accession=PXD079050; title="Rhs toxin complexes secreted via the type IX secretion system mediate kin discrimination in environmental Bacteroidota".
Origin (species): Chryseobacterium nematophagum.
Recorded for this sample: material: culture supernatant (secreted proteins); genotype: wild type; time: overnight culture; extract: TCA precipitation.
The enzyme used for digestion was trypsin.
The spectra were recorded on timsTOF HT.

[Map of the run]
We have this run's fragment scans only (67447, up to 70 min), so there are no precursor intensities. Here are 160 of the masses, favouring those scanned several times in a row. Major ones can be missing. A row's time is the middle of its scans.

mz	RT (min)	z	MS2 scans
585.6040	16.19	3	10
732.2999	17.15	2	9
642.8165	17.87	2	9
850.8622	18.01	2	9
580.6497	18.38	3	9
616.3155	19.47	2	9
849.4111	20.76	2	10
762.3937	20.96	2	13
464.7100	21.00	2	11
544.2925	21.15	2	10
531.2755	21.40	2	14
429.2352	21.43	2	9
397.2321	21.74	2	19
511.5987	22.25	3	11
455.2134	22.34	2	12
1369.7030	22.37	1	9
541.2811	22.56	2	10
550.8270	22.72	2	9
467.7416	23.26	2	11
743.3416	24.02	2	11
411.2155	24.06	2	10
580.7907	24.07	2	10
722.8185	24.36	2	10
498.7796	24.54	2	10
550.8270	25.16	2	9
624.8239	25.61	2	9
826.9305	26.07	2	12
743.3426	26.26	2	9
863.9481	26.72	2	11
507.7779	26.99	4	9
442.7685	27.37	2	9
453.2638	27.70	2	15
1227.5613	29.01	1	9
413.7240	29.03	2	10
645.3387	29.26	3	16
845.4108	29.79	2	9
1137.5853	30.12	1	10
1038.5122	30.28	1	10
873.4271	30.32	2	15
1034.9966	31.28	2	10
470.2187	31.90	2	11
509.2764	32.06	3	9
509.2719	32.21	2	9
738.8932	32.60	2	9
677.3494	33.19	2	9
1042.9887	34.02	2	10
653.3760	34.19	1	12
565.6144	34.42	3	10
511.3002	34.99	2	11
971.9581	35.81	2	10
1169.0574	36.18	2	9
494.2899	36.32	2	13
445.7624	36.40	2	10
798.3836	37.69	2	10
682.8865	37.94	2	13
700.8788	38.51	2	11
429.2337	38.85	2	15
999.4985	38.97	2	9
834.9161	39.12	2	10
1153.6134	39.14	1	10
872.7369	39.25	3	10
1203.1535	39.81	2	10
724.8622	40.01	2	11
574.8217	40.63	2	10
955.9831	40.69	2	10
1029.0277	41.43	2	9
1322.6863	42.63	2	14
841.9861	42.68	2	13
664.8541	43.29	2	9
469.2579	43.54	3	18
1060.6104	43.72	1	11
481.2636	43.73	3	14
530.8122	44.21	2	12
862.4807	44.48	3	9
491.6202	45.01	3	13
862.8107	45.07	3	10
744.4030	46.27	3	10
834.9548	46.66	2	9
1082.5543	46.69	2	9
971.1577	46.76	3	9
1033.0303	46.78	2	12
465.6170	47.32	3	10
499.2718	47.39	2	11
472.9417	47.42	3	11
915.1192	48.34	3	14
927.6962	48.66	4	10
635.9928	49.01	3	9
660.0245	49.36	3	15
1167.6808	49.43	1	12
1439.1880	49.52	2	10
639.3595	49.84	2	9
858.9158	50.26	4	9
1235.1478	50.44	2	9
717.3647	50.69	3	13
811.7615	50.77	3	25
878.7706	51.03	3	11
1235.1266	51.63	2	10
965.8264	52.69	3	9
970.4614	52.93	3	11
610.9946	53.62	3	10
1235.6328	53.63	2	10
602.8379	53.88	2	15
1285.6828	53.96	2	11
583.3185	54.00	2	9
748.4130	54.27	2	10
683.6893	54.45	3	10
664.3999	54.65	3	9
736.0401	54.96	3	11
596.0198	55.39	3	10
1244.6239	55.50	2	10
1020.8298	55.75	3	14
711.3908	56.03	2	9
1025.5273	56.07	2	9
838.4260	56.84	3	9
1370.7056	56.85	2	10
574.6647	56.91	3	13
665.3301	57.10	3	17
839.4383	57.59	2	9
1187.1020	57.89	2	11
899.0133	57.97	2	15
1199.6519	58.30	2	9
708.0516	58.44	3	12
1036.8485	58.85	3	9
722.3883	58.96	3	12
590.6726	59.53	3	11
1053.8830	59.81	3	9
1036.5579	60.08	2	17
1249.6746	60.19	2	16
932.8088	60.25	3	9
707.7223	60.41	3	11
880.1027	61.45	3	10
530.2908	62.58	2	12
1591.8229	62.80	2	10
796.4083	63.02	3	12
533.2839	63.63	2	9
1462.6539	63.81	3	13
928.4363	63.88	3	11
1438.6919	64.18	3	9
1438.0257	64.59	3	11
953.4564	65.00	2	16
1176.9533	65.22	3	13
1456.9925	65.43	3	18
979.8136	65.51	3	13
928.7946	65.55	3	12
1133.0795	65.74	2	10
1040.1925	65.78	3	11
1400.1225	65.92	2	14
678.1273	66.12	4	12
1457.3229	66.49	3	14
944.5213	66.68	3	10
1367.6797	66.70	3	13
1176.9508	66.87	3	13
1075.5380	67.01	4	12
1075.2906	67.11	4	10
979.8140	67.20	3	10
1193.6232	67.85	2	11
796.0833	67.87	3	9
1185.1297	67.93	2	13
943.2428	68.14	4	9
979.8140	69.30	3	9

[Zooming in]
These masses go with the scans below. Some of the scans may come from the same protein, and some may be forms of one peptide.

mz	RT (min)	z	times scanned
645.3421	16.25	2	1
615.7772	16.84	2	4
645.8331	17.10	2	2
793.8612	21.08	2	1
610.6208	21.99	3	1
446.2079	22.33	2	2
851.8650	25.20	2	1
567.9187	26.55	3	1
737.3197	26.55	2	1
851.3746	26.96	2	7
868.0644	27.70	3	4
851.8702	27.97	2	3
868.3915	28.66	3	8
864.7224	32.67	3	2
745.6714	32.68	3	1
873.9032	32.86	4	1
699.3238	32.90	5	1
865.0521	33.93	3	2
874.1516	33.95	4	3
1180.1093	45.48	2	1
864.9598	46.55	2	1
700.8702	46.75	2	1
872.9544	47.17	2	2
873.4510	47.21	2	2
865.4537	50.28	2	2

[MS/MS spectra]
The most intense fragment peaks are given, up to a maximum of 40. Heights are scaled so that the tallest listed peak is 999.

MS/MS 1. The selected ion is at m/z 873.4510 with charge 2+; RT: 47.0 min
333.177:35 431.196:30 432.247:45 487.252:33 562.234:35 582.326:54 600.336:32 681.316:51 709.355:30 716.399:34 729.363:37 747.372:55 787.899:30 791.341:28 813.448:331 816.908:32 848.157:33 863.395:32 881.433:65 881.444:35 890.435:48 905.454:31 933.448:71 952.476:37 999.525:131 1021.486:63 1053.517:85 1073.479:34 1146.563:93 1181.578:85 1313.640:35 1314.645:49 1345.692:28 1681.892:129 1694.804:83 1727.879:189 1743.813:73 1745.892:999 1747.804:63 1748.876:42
ID: LGTGASLM[+15.9949]WPGNIVQ[+0.9840]GK 0.95
Assignments: 333.177 is y3 | 432.247 is y4 | 716.399 is y7 | 813.448 is y8 | 999.525 is y9 | 1146.563 is y10 | 709.355 is y13^2+ | 816.908 is y16^2+ | 487.252 is b6 | 600.336 is b7 | 747.372 is b8 | 933.448 is b9 | 1314.645 is b13 | 582.326 is b7-H2O | 729.363 is b8-H2O | 905.454 is a9 | 1745.892 is p

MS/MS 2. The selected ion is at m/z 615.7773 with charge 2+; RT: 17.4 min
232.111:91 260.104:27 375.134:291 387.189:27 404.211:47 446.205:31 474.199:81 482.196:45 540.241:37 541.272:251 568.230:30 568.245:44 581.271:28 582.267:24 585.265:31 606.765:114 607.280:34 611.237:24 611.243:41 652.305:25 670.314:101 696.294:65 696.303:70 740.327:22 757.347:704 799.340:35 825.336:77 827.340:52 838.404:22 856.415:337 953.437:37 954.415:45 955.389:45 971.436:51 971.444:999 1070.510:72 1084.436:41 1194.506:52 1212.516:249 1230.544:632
ID: C[+57.0215]VDVSEHQEK 0.99
Assignments: 404.211 is y3 | 541.272 is y4 | 670.314 is y5 | 757.347 is y6 | 856.415 is y7 | 971.444 is y8 | 1070.510 is y9 | 260.104 is b2 | 375.134 is b3 | 474.199 is b4 | 827.340 is b7 | 955.389 is b8 | 1084.436 is b9 | 387.189 is y3-NH3 | 652.305 is y5-H2O | 740.327 is y6-NH3 | 838.404 is y7-H2O | 953.437 is y8-H2O | 954.415 is y8-NH3 | 232.111 is a2 | 446.205 is a4 | 799.340 is a7 | 606.765 is p-H2O^2+ | 1230.544 is p | 482.196 is int(SEHQ)

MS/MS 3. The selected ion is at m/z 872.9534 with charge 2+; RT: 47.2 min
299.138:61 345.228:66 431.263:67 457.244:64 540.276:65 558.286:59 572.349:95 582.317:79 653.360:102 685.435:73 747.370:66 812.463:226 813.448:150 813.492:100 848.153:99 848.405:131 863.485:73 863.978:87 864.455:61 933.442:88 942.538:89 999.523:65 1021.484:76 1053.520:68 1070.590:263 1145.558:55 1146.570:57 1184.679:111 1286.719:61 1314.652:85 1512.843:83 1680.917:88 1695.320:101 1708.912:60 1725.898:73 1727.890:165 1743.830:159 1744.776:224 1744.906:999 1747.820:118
Relative to scan 1, this peptide measures about 1.00 Da lighter. Recurring here: that scan's b8, b9 and b13. Shifted by that mass: that scan's y4 to 431.263, y8 to 812.463.
ID: LGTGASLM[+15.9949]WPGNIVQGK 0.90
Assignments: 431.263 is y4 | 812.463 is y8 | 747.370 is b8 | 933.442 is b9 | 1314.652 is b13 | 582.317 is b7-H2O | 864.455 is p-NH3^2+ | 1744.906 is p

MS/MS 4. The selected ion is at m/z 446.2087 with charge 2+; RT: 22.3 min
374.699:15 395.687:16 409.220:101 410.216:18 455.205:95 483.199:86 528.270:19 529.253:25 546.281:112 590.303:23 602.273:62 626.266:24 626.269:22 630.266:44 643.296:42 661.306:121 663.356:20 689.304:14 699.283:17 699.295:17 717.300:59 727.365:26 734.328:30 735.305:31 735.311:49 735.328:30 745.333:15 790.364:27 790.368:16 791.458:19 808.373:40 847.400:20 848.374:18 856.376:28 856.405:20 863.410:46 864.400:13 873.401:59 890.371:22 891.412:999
ID: T[-18.0106]FDHFSR 0.65; else TFD[-18.0106]HFSR 0.20
The site of the modification is ambiguous.
Assignments (first sequence): 409.220 is y3 | 546.281 is y4 | 661.306 is y5 | 808.373 is y6 | 483.199 is b4 | 630.266 is b5 | 717.300 is b6 | 528.270 is y4-H2O | 529.253 is y4-NH3 | 643.296 is y5-H2O | 790.364 is y6-H2O | 395.687 is y6-H2O^2+ | 699.283 is b6-H2O | 455.205 is a4 | 602.273 is a5 | 689.304 is a6 | 891.412 is p

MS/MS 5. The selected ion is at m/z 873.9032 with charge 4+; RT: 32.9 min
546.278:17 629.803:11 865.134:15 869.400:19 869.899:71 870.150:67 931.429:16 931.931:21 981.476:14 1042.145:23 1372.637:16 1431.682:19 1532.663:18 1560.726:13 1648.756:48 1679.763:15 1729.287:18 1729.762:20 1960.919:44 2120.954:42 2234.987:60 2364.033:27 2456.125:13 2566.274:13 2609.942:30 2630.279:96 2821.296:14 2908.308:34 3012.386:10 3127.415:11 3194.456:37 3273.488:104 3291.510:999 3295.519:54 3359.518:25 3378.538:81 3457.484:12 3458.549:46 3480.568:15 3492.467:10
ID: NSPANTSTKDLENC[+57.0215]VDVSEHQEKTFDHFSR 0.90
Assignments: 546.278 is y4 | 1431.682 is y11 | 1560.726 is y12 | 931.429 is y15^2+ | 1960.919 is y16 | 2120.954 is y17 | 2234.987 is y18 | 2364.033 is y19 | 2821.296 is y23 | 2908.308 is y24 | 3194.456 is y27 | 3291.510 is y28 | 3378.538 is y29 | 629.803 is b12^2+ | 1372.637 is b13 | 1532.663 is b14 | 3273.488 is y28-H2O | 869.400 is p-H2O^4+ | 931.931 is y15^2+ 13C

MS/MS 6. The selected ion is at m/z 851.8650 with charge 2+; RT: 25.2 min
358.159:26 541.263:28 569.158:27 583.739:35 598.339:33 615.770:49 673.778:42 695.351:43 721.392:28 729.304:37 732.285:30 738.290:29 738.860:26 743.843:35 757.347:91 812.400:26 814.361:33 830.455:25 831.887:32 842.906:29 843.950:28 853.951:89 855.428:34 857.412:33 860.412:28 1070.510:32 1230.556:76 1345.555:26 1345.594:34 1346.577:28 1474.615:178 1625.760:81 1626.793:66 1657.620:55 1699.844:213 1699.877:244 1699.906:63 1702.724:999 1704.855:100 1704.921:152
Against scan 2, the neutral mass is about 472.18 Da heavier. The peaks in common include scan 2's y4, y6 and y9. Moved by the same mass: that scan's b2 to 732.285 (b6 here).
ID: DLEN[+0.9840]C[+57.0215]VDVSEHQEK 0.99
Assignments: 541.263 is y4 | 757.347 is y6 | 1070.510 is y9 | 1230.556 is y10 | 615.770 is y10^2+ | 1345.555 is y11 | 1474.615 is y12 | 358.159 is b3 | 732.285 is b6 | 729.304 is y12-NH3^2+ | 1702.724 is p

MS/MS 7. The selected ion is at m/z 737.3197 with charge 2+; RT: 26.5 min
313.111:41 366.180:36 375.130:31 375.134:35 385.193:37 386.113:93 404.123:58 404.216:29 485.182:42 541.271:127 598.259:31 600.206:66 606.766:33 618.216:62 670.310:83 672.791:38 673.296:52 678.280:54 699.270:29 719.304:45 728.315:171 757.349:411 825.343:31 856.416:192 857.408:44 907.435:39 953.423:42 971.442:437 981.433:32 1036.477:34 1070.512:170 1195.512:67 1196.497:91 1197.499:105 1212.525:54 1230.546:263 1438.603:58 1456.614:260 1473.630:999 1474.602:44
Against scan 2, this peptide measures about 243.08 Da heavier. Recurring here: scan 2's y3, y4, y5, y6, y7, y8 and y9. Moved by the same mass: scan 2's b3 to 618.216 (b5 here).
ID: ENC[+57.0215]VDVSEHQEK 0.99
Assignments: 404.216 is y3 | 541.271 is y4 | 670.310 is y5 | 757.349 is y6 | 856.416 is y7 | 971.442 is y8 | 1070.512 is y9 | 1230.546 is y10 | 672.791 is y11^2+ | 404.123 is b3 | 618.216 is b5 | 953.423 is y8-H2O | 1212.525 is y10-H2O | 606.766 is y10-H2O^2+ | 386.113 is b3-H2O | 485.182 is b4-H2O | 600.206 is b5-H2O | 699.270 is b6-H2O | 728.315 is p-H2O^2+ | 1473.630 is p | 375.134 is int(C[+57.0215]VD) | 673.296 is y11^2+ 13C

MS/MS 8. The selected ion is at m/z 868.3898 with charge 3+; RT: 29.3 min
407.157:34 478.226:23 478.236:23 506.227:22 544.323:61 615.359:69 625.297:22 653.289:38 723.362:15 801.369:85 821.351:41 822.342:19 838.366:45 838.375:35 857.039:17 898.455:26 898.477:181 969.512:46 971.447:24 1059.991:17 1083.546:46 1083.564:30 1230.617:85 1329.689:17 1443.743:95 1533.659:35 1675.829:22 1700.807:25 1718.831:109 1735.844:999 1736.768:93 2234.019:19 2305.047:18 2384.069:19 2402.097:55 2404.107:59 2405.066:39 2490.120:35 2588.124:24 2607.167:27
ID: NSPAN[+0.9840]TSTKDLENC[+57.0215]VDVSEHQEK 0.75; else N[+0.9840]SPANTSTKDLENC[+57.0215]VDVSEHQEK 0.05
The site of the modification is ambiguous.
Assignments (first sequence): 971.447 is y8 | 1059.991 is y18^2+ | 2234.019 is y19 | 2305.047 is y20 | 2402.097 is y21 | 801.369 is y21^3+ | 1533.659 is b14 | 653.289 is y5-NH3 | 2384.069 is y21-H2O

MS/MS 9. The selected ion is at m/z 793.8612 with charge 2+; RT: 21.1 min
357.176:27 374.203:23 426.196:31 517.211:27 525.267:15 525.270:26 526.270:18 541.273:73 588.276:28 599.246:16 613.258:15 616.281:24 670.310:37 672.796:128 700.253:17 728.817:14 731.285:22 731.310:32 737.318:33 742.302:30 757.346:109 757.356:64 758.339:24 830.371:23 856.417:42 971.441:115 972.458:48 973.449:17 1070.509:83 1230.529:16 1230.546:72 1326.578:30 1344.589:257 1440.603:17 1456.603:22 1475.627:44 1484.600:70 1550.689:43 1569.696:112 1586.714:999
Compared with scan 7, the neutral mass is about 113.08 Da heavier. The peaks in common include that scan's y4, y5, y6, y7, y8, y9, y10 and y11^2+. Moved by the same mass: scan 7's b3 to 517.211 (b4 here), b5 to 731.310 (b6 here).
ID: LENC[+57.0215]VDVSEHQEK 0.99
Assignments: 541.273 is y4 | 670.310 is y5 | 757.346 is y6 | 856.417 is y7 | 971.441 is y8 | 1070.509 is y9 | 1230.546 is y10 | 1344.589 is y11 | 672.796 is y11^2+ | 737.318 is y12^2+ | 357.176 is b3 | 517.211 is b4 | 616.281 is b5 | 731.310 is b6 | 830.371 is b7 | 1440.603 is b12 | 1326.578 is y11-H2O | 1456.603 is y12-NH3 | 599.246 is b5-NH3 | 1586.714 is p

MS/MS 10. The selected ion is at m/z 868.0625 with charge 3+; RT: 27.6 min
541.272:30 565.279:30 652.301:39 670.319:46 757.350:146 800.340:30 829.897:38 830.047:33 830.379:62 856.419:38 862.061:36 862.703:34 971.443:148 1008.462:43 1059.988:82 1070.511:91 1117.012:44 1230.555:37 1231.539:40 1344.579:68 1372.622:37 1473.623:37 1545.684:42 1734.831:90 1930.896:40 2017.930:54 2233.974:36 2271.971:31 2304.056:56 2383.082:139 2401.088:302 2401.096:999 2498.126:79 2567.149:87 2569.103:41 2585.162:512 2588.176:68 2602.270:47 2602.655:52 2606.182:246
Against scan 5, this peptide measures about 890.42 Da lighter. Recurring here: scan 5's b13. Moved by the same mass: that scan's y11 to 541.272 (y4 here), y12 to 670.319 (y5 here), y16 to 1070.511 (y9 here), y17 to 1230.555 (y10 here), y18 to 1344.579 (y11 here).
ID: NSPANTSTKDLENC[+57.0215]VDVSEHQEK 0.99
Assignments: 541.272 is y4 | 670.319 is y5 | 757.350 is y6 | 856.419 is y7 | 971.443 is y8 | 1070.511 is y9 | 1230.555 is y10 | 1344.579 is y11 | 1473.623 is y12 | 1930.896 is y16 | 2017.930 is y17 | 1059.988 is y18^2+ | 1117.012 is y19^2+ | 2304.056 is y20 | 2401.096 is y21 | 830.047 is y22^3+ | 565.279 is b11^2+ | 1372.622 is b13 | 652.301 is y5-H2O | 2383.082 is y21-H2O | 862.061 is p-H2O^3+ | 830.379 is y22^3+ 13C

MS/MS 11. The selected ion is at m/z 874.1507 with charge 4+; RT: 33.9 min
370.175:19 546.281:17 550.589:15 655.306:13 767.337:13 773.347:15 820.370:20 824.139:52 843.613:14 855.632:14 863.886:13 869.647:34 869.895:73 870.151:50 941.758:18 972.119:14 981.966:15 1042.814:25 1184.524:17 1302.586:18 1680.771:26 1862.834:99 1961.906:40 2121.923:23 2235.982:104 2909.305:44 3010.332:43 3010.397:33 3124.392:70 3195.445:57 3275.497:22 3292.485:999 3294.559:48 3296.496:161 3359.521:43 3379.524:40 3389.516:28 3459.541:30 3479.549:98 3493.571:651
Relative to scan 5, this peptide measures about 0.99 Da heavier. The peaks in common include that scan's y4. Moved by the same mass: that scan's y16 to 1961.906, y17 to 2121.923, y18 to 2235.982, y24 to 2909.305, y27 to 3195.445.
ID: NSPANTSTKDLENC[+57.0215]VDVSEHQ[+0.9840]EKTFDHFSR 0.70
Assignments: 546.281 is y4 | 1862.834 is y15 | 1961.906 is y16 | 2121.923 is y17 | 2235.982 is y18 | 2909.305 is y24 | 3010.332 is y25 | 3124.392 is y26 | 3195.445 is y27 | 3292.485 is y28 | 3379.524 is y29 | 370.175 is b4 | 773.347 is b8 | 3275.497 is y28-NH3 | 869.647 is p-H2O^4+ | 869.895 is p-NH3^4+ | 3493.571 is p | 870.151 is p-NH3^4+ 13C

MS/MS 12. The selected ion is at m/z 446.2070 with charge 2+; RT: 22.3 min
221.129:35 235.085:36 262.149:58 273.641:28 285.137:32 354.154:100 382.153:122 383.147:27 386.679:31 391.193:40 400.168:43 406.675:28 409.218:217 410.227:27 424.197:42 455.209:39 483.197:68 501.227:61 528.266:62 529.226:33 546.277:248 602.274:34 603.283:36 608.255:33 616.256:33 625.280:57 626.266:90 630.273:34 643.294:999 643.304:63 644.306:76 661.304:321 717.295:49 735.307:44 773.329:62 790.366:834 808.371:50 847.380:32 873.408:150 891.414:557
ID: no reliable match

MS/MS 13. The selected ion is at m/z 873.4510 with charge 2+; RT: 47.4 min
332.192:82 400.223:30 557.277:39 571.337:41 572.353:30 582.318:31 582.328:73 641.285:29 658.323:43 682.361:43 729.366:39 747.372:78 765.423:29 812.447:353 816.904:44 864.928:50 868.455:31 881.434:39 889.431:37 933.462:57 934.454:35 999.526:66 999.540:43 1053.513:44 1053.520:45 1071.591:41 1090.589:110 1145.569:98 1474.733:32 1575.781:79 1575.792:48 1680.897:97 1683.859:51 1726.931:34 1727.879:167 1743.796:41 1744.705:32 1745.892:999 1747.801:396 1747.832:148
Same precursor as scan 1 and at about the same time. A modification may sit on another residue here, which would move the fragments between the two sites. Recurring here: scan 1's b8, b9, y9 and y16^2+.
ID: LGTGASLM[+15.9949]WPGN[+0.9840]IVQGK 0.75
Assignments: 332.192 is y3 | 999.526 is y9 | 1474.733 is y14 | 1575.781 is y15 | 816.904 is y16^2+ | 400.223 is b5 | 747.372 is b8 | 933.462 is b9 | 582.328 is b7-H2O | 729.366 is b8-H2O | 864.928 is p-NH3^2+ | 1745.892 is p

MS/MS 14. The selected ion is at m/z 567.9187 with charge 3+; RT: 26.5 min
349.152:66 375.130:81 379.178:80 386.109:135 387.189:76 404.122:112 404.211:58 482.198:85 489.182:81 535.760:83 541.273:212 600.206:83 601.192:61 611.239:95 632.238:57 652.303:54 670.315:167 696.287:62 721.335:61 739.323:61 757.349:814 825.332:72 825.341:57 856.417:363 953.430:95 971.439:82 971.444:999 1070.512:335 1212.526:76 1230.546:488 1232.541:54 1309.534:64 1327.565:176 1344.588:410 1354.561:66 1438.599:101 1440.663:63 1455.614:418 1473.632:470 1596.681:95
Compared with scan 6, the neutral mass is about 0.98 Da lighter. The peaks in common include that scan's y4, y6, y9 and y10. Moved by the same mass: that scan's y11 to 1344.588, y12 to 1473.632.
ID: DLENC[+57.0215]VDVSEHQEK 0.99
Assignments: 404.211 is y3 | 541.273 is y4 | 670.315 is y5 | 757.349 is y6 | 379.178 is y6^2+ | 856.417 is y7 | 971.444 is y8 | 1070.512 is y9 | 535.760 is y9^2+ | 1230.546 is y10 | 1344.588 is y11 | 1473.632 is y12 | 632.238 is b5 | 387.189 is y3-NH3 | 652.303 is y5-H2O | 953.430 is y8-H2O | 1212.526 is y10-H2O | 1327.565 is y11-NH3 | 1455.614 is y12-H2O | 404.122 is int(ENC[+57.0215]) | 482.198 is int(SEHQ)

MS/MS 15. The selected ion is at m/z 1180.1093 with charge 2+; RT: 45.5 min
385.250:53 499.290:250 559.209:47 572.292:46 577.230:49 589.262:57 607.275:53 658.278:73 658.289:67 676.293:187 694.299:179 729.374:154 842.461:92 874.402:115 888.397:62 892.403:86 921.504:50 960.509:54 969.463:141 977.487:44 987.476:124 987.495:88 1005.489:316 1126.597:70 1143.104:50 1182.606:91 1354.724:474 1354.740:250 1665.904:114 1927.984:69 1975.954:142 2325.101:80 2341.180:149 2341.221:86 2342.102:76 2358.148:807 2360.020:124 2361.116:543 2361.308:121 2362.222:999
ID: VDAFSSSPTIPSSQLITEPTPGK 0.90
Assignments: 499.290 is y5 | 729.374 is y7 | 842.461 is y8 | 1354.724 is y13 | 1665.904 is y16 | 607.275 is b6 | 694.299 is b7 | 892.403 is b9 | 1005.489 is b10 | 589.262 is b6-H2O | 676.293 is b7-H2O | 874.402 is b9-H2O | 987.476 is b10-H2O | 977.487 is a10

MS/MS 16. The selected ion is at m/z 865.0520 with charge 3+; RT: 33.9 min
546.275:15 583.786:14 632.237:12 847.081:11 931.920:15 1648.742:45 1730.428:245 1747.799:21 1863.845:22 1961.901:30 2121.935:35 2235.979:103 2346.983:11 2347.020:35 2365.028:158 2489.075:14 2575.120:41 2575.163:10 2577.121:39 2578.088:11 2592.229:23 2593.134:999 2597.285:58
Relative to scan 14, this peptide measures about 891.40 Da heavier. Recurring here: scan 14's b5. Moved by the same mass: that scan's y6 to 1648.742 (y13 here), y7 to 1747.799 (y14 here), y9 to 1961.901 (y16 here), y10 to 2121.935 (y17 here), y11 to 2235.979 (y18 here).
ID: DLENC[+57.0215]VDVSEHQ[+0.9840]EKTFDHFSR 0.85
Assignments: 546.275 is y4 | 583.786 is y9^2+ | 1648.742 is y13 | 1747.799 is y14 | 931.920 is y15^2+ | 1961.901 is y16 | 2121.935 is y17 | 2235.979 is y18 | 2365.028 is y19 | 632.237 is b5 | 2347.020 is y19-H2O | 2593.134 is p

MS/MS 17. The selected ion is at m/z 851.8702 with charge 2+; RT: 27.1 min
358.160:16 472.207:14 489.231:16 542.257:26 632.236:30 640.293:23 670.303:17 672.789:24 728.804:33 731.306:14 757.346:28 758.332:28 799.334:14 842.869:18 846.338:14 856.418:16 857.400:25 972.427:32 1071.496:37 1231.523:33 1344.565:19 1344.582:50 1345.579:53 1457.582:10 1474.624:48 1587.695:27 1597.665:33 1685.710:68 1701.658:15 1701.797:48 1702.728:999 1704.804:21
The same precursor as scan 6, but 2 min later. A modification may sit on another residue here, which would move the fragments between the two sites. Recurring here: that scan's b3, y11 and y12.
ID: DLENC[+57.0215]VDVSEHQ[+0.9840]EK 0.95
Assignments: 542.257 is y4 | 758.332 is y6 | 857.400 is y7 | 972.427 is y8 | 1071.496 is y9 | 1231.523 is y10 | 1345.579 is y11 | 1474.624 is y12 | 1587.695 is y13 | 358.160 is b3 | 472.207 is b4 | 632.236 is b5 | 731.306 is b6 | 846.338 is b7 | 1457.582 is y12-NH3 | 728.804 is y12-H2O^2+ | 842.869 is p-H2O^2+ | 1702.728 is p

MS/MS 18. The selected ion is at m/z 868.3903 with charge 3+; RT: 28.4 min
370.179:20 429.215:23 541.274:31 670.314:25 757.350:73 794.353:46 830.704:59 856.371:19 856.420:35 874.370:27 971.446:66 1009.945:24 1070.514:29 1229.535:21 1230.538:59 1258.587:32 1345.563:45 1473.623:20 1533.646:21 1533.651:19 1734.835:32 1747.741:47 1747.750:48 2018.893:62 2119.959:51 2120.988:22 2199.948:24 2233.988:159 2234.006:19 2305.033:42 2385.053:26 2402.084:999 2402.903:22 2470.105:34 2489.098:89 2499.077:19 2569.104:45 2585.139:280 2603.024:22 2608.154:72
Relative to scan 10, this peptide measures about 0.98 Da heavier. Recurring here: that scan's y4, y5, y6, y7, y8, y9 and y10. Shifted by that mass: scan 10's y11 to 1345.563, y17 to 2018.893, y20 to 2305.033, y21 to 2402.084.
ID: NSPANTSTKDLEN[+0.9840]C[+57.0215]VDVSEHQEK 0.99
Assignments: 541.274 is y4 | 670.314 is y5 | 757.350 is y6 | 856.420 is y7 | 971.446 is y8 | 1070.514 is y9 | 1230.538 is y10 | 1345.563 is y11 | 794.353 is y13^2+ | 2018.893 is y17 | 1009.945 is y17^2+ | 2119.959 is y18 | 2233.988 is y19 | 2305.033 is y20 | 2402.084 is y21 | 2489.098 is y22 | 370.179 is b4 | 1258.587 is b12 | 1533.646 is b14 | 1747.741 is b16 | 874.370 is b16^2+ | 2199.948 is b20 | 2385.053 is y21-NH3

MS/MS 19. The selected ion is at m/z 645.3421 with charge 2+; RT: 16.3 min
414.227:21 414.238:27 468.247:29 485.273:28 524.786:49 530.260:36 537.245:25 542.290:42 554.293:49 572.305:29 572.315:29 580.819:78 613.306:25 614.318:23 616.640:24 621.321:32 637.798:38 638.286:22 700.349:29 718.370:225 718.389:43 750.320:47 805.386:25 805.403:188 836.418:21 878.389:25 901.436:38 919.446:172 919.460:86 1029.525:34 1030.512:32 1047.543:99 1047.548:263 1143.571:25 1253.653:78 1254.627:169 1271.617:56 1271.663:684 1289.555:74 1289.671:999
ID: EIKNSPANTSTK 0.99
Assignments: 621.321 is y6 | 718.370 is y7 | 805.403 is y8 | 919.446 is y9 | 1047.543 is y10 | 580.819 is y11^2+ | 485.273 is b4 | 572.305 is b5 | 1143.571 is b11 | 901.436 is y9-H2O | 1029.525 is y10-H2O | 1030.512 is y10-NH3 | 468.247 is b4-NH3 | 554.293 is b5-H2O | 1289.671 is p

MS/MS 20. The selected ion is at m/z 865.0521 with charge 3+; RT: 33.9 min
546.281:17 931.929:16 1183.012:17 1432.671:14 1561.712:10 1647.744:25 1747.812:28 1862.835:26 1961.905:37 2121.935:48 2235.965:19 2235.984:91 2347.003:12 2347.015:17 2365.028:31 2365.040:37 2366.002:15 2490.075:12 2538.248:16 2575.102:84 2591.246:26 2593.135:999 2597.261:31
Same precursor as scan 16 and at about the same time. Recurring here: scan 16's y4, y14, y15^2+, y16, y17, y18 and y19.
ID: DLENC[+57.0215]VDVSEHQ[+0.9840]EKTFDHFSR 0.80
Assignments: 546.281 is y4 | 1432.671 is y11 | 1561.712 is y12 | 1747.812 is y14 | 1862.835 is y15 | 931.929 is y15^2+ | 1961.905 is y16 | 2121.935 is y17 | 2235.965 is y18 | 2365.028 is y19 | 1183.012 is y19^2+ | 2347.003 is y19-H2O | 2593.135 is p

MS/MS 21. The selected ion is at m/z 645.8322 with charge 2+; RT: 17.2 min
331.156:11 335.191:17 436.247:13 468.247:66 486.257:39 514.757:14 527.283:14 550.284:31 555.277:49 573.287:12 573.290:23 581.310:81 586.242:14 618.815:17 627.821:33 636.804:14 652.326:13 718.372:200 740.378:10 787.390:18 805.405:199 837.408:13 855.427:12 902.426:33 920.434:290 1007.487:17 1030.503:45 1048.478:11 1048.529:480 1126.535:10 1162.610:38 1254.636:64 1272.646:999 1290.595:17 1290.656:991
Against scan 19, this peptide measures about 0.98 Da heavier. Recurring here: scan 19's y7 and y8. Moved by the same mass, divided by the ion's charge: that scan's b4 to 486.257, b5 to 573.287, y9 to 920.434, y10 to 1048.529, y11^2+ to 581.310.
ID: EIKN[+0.9840]SPANTSTK 0.99
Assignments: 335.191 is y3 | 436.247 is y4 | 550.284 is y5 | 718.372 is y7 | 805.405 is y8 | 920.434 is y9 | 1048.529 is y10 | 581.310 is y11^2+ | 486.257 is b4 | 573.287 is b5 | 855.427 is b8 | 787.390 is y8-H2O | 902.426 is y9-H2O | 1030.503 is y10-H2O | 468.247 is b4-H2O | 555.277 is b5-H2O | 652.326 is b6-H2O | 837.408 is b8-H2O | 1126.535 is b11-H2O | 1290.656 is p

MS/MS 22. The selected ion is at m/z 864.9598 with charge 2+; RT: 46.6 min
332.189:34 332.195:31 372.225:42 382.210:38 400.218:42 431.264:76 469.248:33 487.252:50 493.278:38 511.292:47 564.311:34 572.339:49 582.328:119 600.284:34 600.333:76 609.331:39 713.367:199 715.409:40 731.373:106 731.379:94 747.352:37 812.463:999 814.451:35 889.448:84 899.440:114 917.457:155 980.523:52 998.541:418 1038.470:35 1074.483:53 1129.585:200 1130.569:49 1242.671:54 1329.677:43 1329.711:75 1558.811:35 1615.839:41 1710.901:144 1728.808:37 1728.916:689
Against scan 3, this peptide measures about 15.99 Da lighter. Recurring here: that scan's y4 and y8. Moved by the same mass: scan 3's b8 to 731.373, b9 to 917.457.
ID: LGTGASLMWPGNIVQGK 0.99
Assignments: 332.195 is y3 | 431.264 is y4 | 715.409 is y7 | 812.463 is y8 | 998.541 is y9 | 1129.585 is y10 | 1242.671 is y11 | 1329.711 is y12 | 1558.811 is y15 | 1615.839 is y16 | 400.218 is b5 | 487.252 is b6 | 600.333 is b7 | 731.373 is b8 | 917.457 is b9 | 382.210 is b5-H2O | 469.248 is b6-H2O | 582.328 is b7-H2O | 713.367 is b8-H2O | 899.440 is b9-H2O | 372.225 is a5 | 572.339 is a7 | 1728.916 is p

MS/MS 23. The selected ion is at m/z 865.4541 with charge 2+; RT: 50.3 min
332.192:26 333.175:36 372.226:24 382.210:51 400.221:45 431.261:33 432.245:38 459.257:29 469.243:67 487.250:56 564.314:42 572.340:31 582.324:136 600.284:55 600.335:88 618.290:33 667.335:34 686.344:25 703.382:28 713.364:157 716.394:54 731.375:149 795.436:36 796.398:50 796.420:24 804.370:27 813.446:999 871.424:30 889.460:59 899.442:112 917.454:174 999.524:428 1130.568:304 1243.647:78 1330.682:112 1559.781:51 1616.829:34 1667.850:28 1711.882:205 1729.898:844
ID: LGTGASLMWPGNIVQ[+0.9840]GK 0.50; else LGTGASLMWPGN[+0.9840]IVQGK 0.45
The site of the modification is ambiguous.
Assignments (first sequence): 333.175 is y3 | 432.245 is y4 | 716.394 is y7 | 813.446 is y8 | 999.524 is y9 | 1130.568 is y10 | 1243.647 is y11 | 1330.682 is y12 | 1559.781 is y15 | 400.221 is b5 | 487.250 is b6 | 600.335 is b7 | 731.375 is b8 | 917.454 is b9 | 796.420 is y8-NH3 | 382.210 is b5-H2O | 469.243 is b6-H2O | 582.324 is b7-H2O | 713.364 is b8-H2O | 899.442 is b9-H2O | 372.226 is a5 | 459.257 is a6 | 572.340 is a7 | 703.382 is a8 | 889.460 is a9 | 1729.898 is p

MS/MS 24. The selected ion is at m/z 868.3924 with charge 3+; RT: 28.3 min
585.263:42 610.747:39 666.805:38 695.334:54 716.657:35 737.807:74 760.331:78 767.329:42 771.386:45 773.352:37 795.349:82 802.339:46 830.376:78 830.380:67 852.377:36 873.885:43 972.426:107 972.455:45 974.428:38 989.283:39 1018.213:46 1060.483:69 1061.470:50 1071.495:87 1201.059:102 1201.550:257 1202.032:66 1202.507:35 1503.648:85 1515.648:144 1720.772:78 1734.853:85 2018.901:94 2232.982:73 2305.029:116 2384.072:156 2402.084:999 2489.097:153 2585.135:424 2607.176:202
The same precursor as scan 18 and at about the same time. A modification may sit on another residue here, which would move the fragments between the two sites. The peaks in common include that scan's y17, y20, y21 and y22.
ID: NSPANTSTKDLENC[+57.0215]VDVSEHQ[+0.9840]EK 0.80
Assignments: 972.426 is y8 | 1071.495 is y9 | 737.807 is y12^2+ | 2018.901 is y17 | 1060.483 is y18^2+ | 2305.029 is y20 | 2402.084 is y21 | 1201.550 is y21^2+ | 2489.097 is y22 | 830.376 is y22^3+ | 585.263 is b6 | 773.352 is b8 | 873.885 is b16^2+ | 2384.072 is y21-H2O | 1515.648 is b14-NH3

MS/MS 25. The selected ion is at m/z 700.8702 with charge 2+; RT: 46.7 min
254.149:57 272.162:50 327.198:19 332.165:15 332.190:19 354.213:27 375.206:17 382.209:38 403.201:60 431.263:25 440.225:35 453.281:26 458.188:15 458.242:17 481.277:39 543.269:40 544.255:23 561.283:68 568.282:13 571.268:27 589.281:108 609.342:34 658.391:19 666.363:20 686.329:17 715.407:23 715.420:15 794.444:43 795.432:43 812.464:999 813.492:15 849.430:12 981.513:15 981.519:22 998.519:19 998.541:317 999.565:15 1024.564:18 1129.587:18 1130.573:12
Against scan 22, the neutral mass is about 328.18 Da lighter. The peaks in common include that scan's y3, y4, y7, y8, y9 and y10. Moved by the same mass: that scan's b8 to 403.201 (b4 here), b9 to 589.281 (b5 here).
ID: ASLMWPGNIVQGK 0.99
Assignments: 332.190 is y3 | 431.263 is y4 | 658.391 is y6 | 715.407 is y7 | 812.464 is y8 | 998.541 is y9 | 1129.587 is y10 | 272.162 is b3 | 403.201 is b4 | 589.281 is b5 | 686.329 is b6 | 795.432 is y8-NH3 | 981.513 is y9-NH3 | 254.149 is b3-H2O | 571.268 is b5-H2O | 375.206 is a4 | 561.283 is a5 | 332.165 is int(SLM) | 382.209 is int(PGNI) | 481.277 is int(PGNIV)

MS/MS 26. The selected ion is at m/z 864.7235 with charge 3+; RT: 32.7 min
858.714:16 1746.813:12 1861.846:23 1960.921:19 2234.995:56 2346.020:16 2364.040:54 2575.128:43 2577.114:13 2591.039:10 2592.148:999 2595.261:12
Compared with scan 16, the neutral mass is about 0.99 Da lighter. Moved by the same mass: scan 16's y14 to 1746.813, y16 to 1960.921, y18 to 2234.995, y19 to 2364.040.
ID: DLENC[+57.0215]VDVSEHQEKTFDHFSR 0.90
Assignments: 1746.813 is y14 | 1861.846 is y15 | 1960.921 is y16 | 2234.995 is y18 | 2364.040 is y19 | 2346.020 is y19-H2O | 858.714 is p-H2O^3+ | 2592.148 is p

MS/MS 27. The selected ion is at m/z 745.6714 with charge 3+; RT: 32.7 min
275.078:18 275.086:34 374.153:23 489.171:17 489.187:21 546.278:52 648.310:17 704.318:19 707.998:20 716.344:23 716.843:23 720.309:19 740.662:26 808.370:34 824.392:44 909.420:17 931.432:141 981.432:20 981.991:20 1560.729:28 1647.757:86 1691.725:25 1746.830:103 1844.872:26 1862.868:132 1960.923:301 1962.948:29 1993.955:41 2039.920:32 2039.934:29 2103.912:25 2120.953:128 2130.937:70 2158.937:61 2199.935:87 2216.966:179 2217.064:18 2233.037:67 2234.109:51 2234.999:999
Compared with scan 5, this peptide measures about 1257.59 Da lighter. Shared peaks include scan 5's y4, y12, y15^2+, y16 and y17. Shifted by that mass: scan 5's b14 to 275.078 (b2 here).
ID: NC[+57.0215]VDVSEHQEKTFDHFSR 0.99
Assignments: 546.278 is y4 | 808.370 is y6 | 909.420 is y7 | 716.344 is y11^2+ | 1560.729 is y12 | 1647.757 is y13 | 824.392 is y13^2+ | 1746.830 is y14 | 931.432 is y15^2+ | 1960.923 is y16 | 2120.953 is y17 | 275.078 is b2 | 374.153 is b3 | 489.171 is b4 | 2103.912 is y17-NH3 | 2234.999 is p | 716.843 is y11^2+ 13C

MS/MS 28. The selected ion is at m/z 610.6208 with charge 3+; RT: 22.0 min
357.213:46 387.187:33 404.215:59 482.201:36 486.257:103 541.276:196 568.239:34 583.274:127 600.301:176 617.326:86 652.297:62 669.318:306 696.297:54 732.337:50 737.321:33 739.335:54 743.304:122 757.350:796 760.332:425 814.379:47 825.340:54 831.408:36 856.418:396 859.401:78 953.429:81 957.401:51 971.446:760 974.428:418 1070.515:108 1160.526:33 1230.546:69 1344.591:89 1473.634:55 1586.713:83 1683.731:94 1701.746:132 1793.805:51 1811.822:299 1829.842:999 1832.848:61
Relative to scan 14, the neutral mass is about 128.11 Da heavier. Shared peaks include scan 14's y4, y6, y7, y8, y9, y10, y11 and y12. Shifted by that mass: that scan's b5 to 760.332 (b6 here).
ID: KDLENC[+57.0215]VDVSEHQEK 0.99
Assignments: 404.215 is y3 | 541.276 is y4 | 757.350 is y6 | 856.418 is y7 | 971.446 is y8 | 1070.515 is y9 | 1230.546 is y10 | 1344.591 is y11 | 1473.634 is y12 | 737.321 is y12^2+ | 1586.713 is y13 | 1701.746 is y14 | 357.213 is b3 | 486.257 is b4 | 600.301 is b5 | 760.332 is b6 | 859.401 is b7 | 974.428 is b8 | 1160.526 is b10 | 1683.731 is b14 | 387.187 is y3-NH3 | 739.335 is y6-H2O | 953.429 is y8-H2O | 583.274 is b5-NH3 | 743.304 is b6-NH3 | 957.401 is b8-NH3 | 732.337 is a6 | 831.408 is a7 | 1829.842 is p | 482.201 is int(SEHQ)

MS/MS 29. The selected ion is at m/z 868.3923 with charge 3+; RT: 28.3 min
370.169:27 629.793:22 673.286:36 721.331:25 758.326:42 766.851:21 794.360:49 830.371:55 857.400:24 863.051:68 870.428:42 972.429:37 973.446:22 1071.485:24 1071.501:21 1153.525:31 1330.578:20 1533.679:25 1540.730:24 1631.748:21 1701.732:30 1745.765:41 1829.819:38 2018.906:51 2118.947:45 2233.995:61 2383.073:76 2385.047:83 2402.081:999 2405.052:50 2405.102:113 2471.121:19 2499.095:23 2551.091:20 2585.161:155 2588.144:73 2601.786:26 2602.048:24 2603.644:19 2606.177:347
Same precursor as scan 18 and at about the same time. A modification may sit on another residue here, which would move the fragments between the two sites. Shared peaks include that scan's b4, y13^2+, y17, y19 and y21.
ID: NSPANTSTKDLENC[+57.0215]VDVSEHQ[+0.9840]EK 0.80
Assignments: 758.326 is y6 | 857.400 is y7 | 972.429 is y8 | 1071.501 is y9 | 673.286 is y11^2+ | 794.360 is y13^2+ | 2018.906 is y17 | 2233.995 is y19 | 2402.081 is y21 | 370.169 is b4 | 629.793 is b12^2+ | 766.851 is b14^2+ | 1631.748 is b15 | 2385.047 is y21-NH3 | 2471.121 is y22-H2O

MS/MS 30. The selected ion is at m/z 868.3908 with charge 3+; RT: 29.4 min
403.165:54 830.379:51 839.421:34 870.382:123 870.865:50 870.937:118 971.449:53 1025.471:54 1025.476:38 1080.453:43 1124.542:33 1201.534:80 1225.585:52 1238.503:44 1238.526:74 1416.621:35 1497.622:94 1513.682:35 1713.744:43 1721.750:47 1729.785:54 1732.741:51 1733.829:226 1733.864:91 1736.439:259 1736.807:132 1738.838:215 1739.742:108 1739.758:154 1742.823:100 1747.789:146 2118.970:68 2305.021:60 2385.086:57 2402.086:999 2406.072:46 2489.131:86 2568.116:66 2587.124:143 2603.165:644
ID: NSPAN[+0.9840]TSTKDLENC[+57.0215]VDVSEHQEK 0.30; else NSPANTSTKDLEN[+0.9840]C[+57.0215]VDVSEHQEK 0.10
The site of the modification is ambiguous.
Assignments (first sequence): 971.449 is y8 | 2118.970 is y18 | 2305.021 is y20 | 2402.086 is y21 | 1201.534 is y21^2+ | 2489.131 is y22 | 830.379 is y22^3+ | 2385.086 is y21-NH3 | 2603.165 is p

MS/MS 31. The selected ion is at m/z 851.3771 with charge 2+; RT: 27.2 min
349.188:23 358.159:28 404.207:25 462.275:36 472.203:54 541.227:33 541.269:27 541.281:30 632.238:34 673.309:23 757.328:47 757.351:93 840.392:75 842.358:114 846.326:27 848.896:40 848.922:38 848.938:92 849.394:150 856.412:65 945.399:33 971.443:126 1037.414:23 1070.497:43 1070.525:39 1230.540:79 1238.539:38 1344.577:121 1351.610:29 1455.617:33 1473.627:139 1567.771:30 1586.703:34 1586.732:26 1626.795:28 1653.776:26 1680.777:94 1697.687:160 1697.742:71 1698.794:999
Same neutral mass as scan 14, in a different charge state. The peaks in common include scan 14's y4, y6, y7, y8, y9, y10, y11 and y12.
ID: DLENC[+57.0215]VDVSEHQEK 0.99
Assignments: 404.207 is y3 | 541.269 is y4 | 757.351 is y6 | 856.412 is y7 | 971.443 is y8 | 1070.497 is y9 | 1230.540 is y10 | 1344.577 is y11 | 1473.627 is y12 | 1586.703 is y13 | 358.159 is b3 | 472.203 is b4 | 632.238 is b5 | 846.326 is b7 | 945.399 is b8 | 1455.617 is y12-H2O | 842.358 is p-H2O^2+

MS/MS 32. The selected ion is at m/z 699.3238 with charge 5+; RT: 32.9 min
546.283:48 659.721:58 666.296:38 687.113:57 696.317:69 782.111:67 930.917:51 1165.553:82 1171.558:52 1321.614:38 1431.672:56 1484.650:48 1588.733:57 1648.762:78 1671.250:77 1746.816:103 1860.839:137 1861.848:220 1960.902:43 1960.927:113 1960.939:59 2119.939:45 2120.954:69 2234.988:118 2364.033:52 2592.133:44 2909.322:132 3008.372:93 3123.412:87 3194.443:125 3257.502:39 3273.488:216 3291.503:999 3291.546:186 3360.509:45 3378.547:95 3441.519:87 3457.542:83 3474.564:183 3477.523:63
Same neutral mass as scan 5, in a different charge state and at about the same time. Shared peaks include that scan's y11, y16, y17, y18, y19, y27, y28 and y29.
ID: NSPANTSTKDLENC[+57.0215]VDVSEHQEKTFDHFSR 0.90
Assignments: 546.283 is y4 | 1431.672 is y11 | 1746.816 is y14 | 1861.848 is y15 | 1960.927 is y16 | 2120.954 is y17 | 2234.988 is y18 | 2364.033 is y19 | 2592.133 is y21 | 3123.412 is y26 | 3194.443 is y27 | 3291.503 is y28 | 3378.547 is y29 | 1588.733 is y27-H2O^2+ | 3273.488 is y28-H2O | 3360.509 is y29-H2O

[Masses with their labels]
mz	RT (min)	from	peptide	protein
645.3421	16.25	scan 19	EIKNSPANTSTK	Thiol-activated cytolysin (A0A3M7LGC3)
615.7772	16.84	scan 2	C[+57.0215]VDVSEHQEK	Thiol-activated cytolysin (A0A3M7LGC3)
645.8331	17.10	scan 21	EIKN[+0.9840]SPANTSTK	Thiol-activated cytolysin (A0A3M7LGC3)
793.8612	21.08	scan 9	LENC[+57.0215]VDVSEHQEK	Thiol-activated cytolysin (A0A3M7LGC3)
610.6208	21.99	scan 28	KDLENC[+57.0215]VDVSEHQEK	Thiol-activated cytolysin (A0A3M7LGC3)
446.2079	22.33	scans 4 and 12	T[-18.0106]FDHFSR (site uncertain)	Thiol-activated cytolysin (A0A3M7LGC3)
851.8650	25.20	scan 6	DLEN[+0.9840]C[+57.0215]VDVSEHQEK	Thiol-activated cytolysin (A0A3M7LGC3)
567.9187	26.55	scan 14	DLENC[+57.0215]VDVSEHQEK	Thiol-activated cytolysin (A0A3M7LGC3)
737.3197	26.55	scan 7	ENC[+57.0215]VDVSEHQEK	Thiol-activated cytolysin (A0A3M7LGC3)
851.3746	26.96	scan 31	DLENC[+57.0215]VDVSEHQEK	Thiol-activated cytolysin (A0A3M7LGC3)
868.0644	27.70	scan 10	NSPANTSTKDLENC[+57.0215]VDVSEHQEK	Thiol-activated cytolysin (A0A3M7LGC3)
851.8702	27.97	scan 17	DLENC[+57.0215]VDVSEHQ[+0.9840]EK	Thiol-activated cytolysin (A0A3M7LGC3)
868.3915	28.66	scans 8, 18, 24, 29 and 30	NSPANTSTKDLEN[+0.9840]C[+57.0215]VDVSEHQEK	Thiol-activated cytolysin (A0A3M7LGC3)
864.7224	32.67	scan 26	DLENC[+57.0215]VDVSEHQEKTFDHFSR	Thiol-activated cytolysin (A0A3M7LGC3)
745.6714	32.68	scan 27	NC[+57.0215]VDVSEHQEKTFDHFSR	Thiol-activated cytolysin (A0A3M7LGC3)
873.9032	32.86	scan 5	NSPANTSTKDLENC[+57.0215]VDVSEHQEKTFDHFSR	Thiol-activated cytolysin (A0A3M7LGC3)
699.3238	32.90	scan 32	NSPANTSTKDLENC[+57.0215]VDVSEHQEKTFDHFSR	Thiol-activated cytolysin (A0A3M7LGC3)
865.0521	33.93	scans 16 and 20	DLENC[+57.0215]VDVSEHQ[+0.9840]EKTFDHFSR	Thiol-activated cytolysin (A0A3M7LGC3)
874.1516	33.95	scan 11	NSPANTSTKDLENC[+57.0215]VDVSEHQ[+0.9840]EKTFDHFSR (uncertain)	Thiol-activated cytolysin (A0A3M7LGC3), if the peptide is right
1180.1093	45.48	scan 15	VDAFSSSPTIPSSQLITEPTPGK	a variant or close relative of Thiol-activated cytolysin (A0A3M7LGC3)
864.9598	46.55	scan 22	LGTGASLMWPGNIVQGK	Thiol-activated cytolysin (A0A3M7LGC3)
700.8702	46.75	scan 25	ASLMWPGNIVQGK	Thiol-activated cytolysin (A0A3M7LGC3)
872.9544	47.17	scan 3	LGTGASLM[+15.9949]WPGNIVQGK	Thiol-activated cytolysin (A0A3M7LGC3)
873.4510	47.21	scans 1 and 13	LGTGASLM[+15.9949]WPGNIVQ[+0.9840]GK	Thiol-activated cytolysin (A0A3M7LGC3)
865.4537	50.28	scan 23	LGTGASLMWPGNIVQ[+0.9840]GK (site uncertain)	Thiol-activated cytolysin (A0A3M7LGC3)

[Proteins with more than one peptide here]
- Scans 1, 2, 3, 4, 5, 6, 7, 8, 9, 10, 14, 15, 16, 17, 18, 19, 21, 22, 23, 25, 26, 27, 28, 31 and 32: 14 peptides of Thiol-activated cytolysin (D1632_04110, A0A3M7LGC3) or of its close relatives. Scans 11, 13, 20, 24, 29 and 30 may belong here too.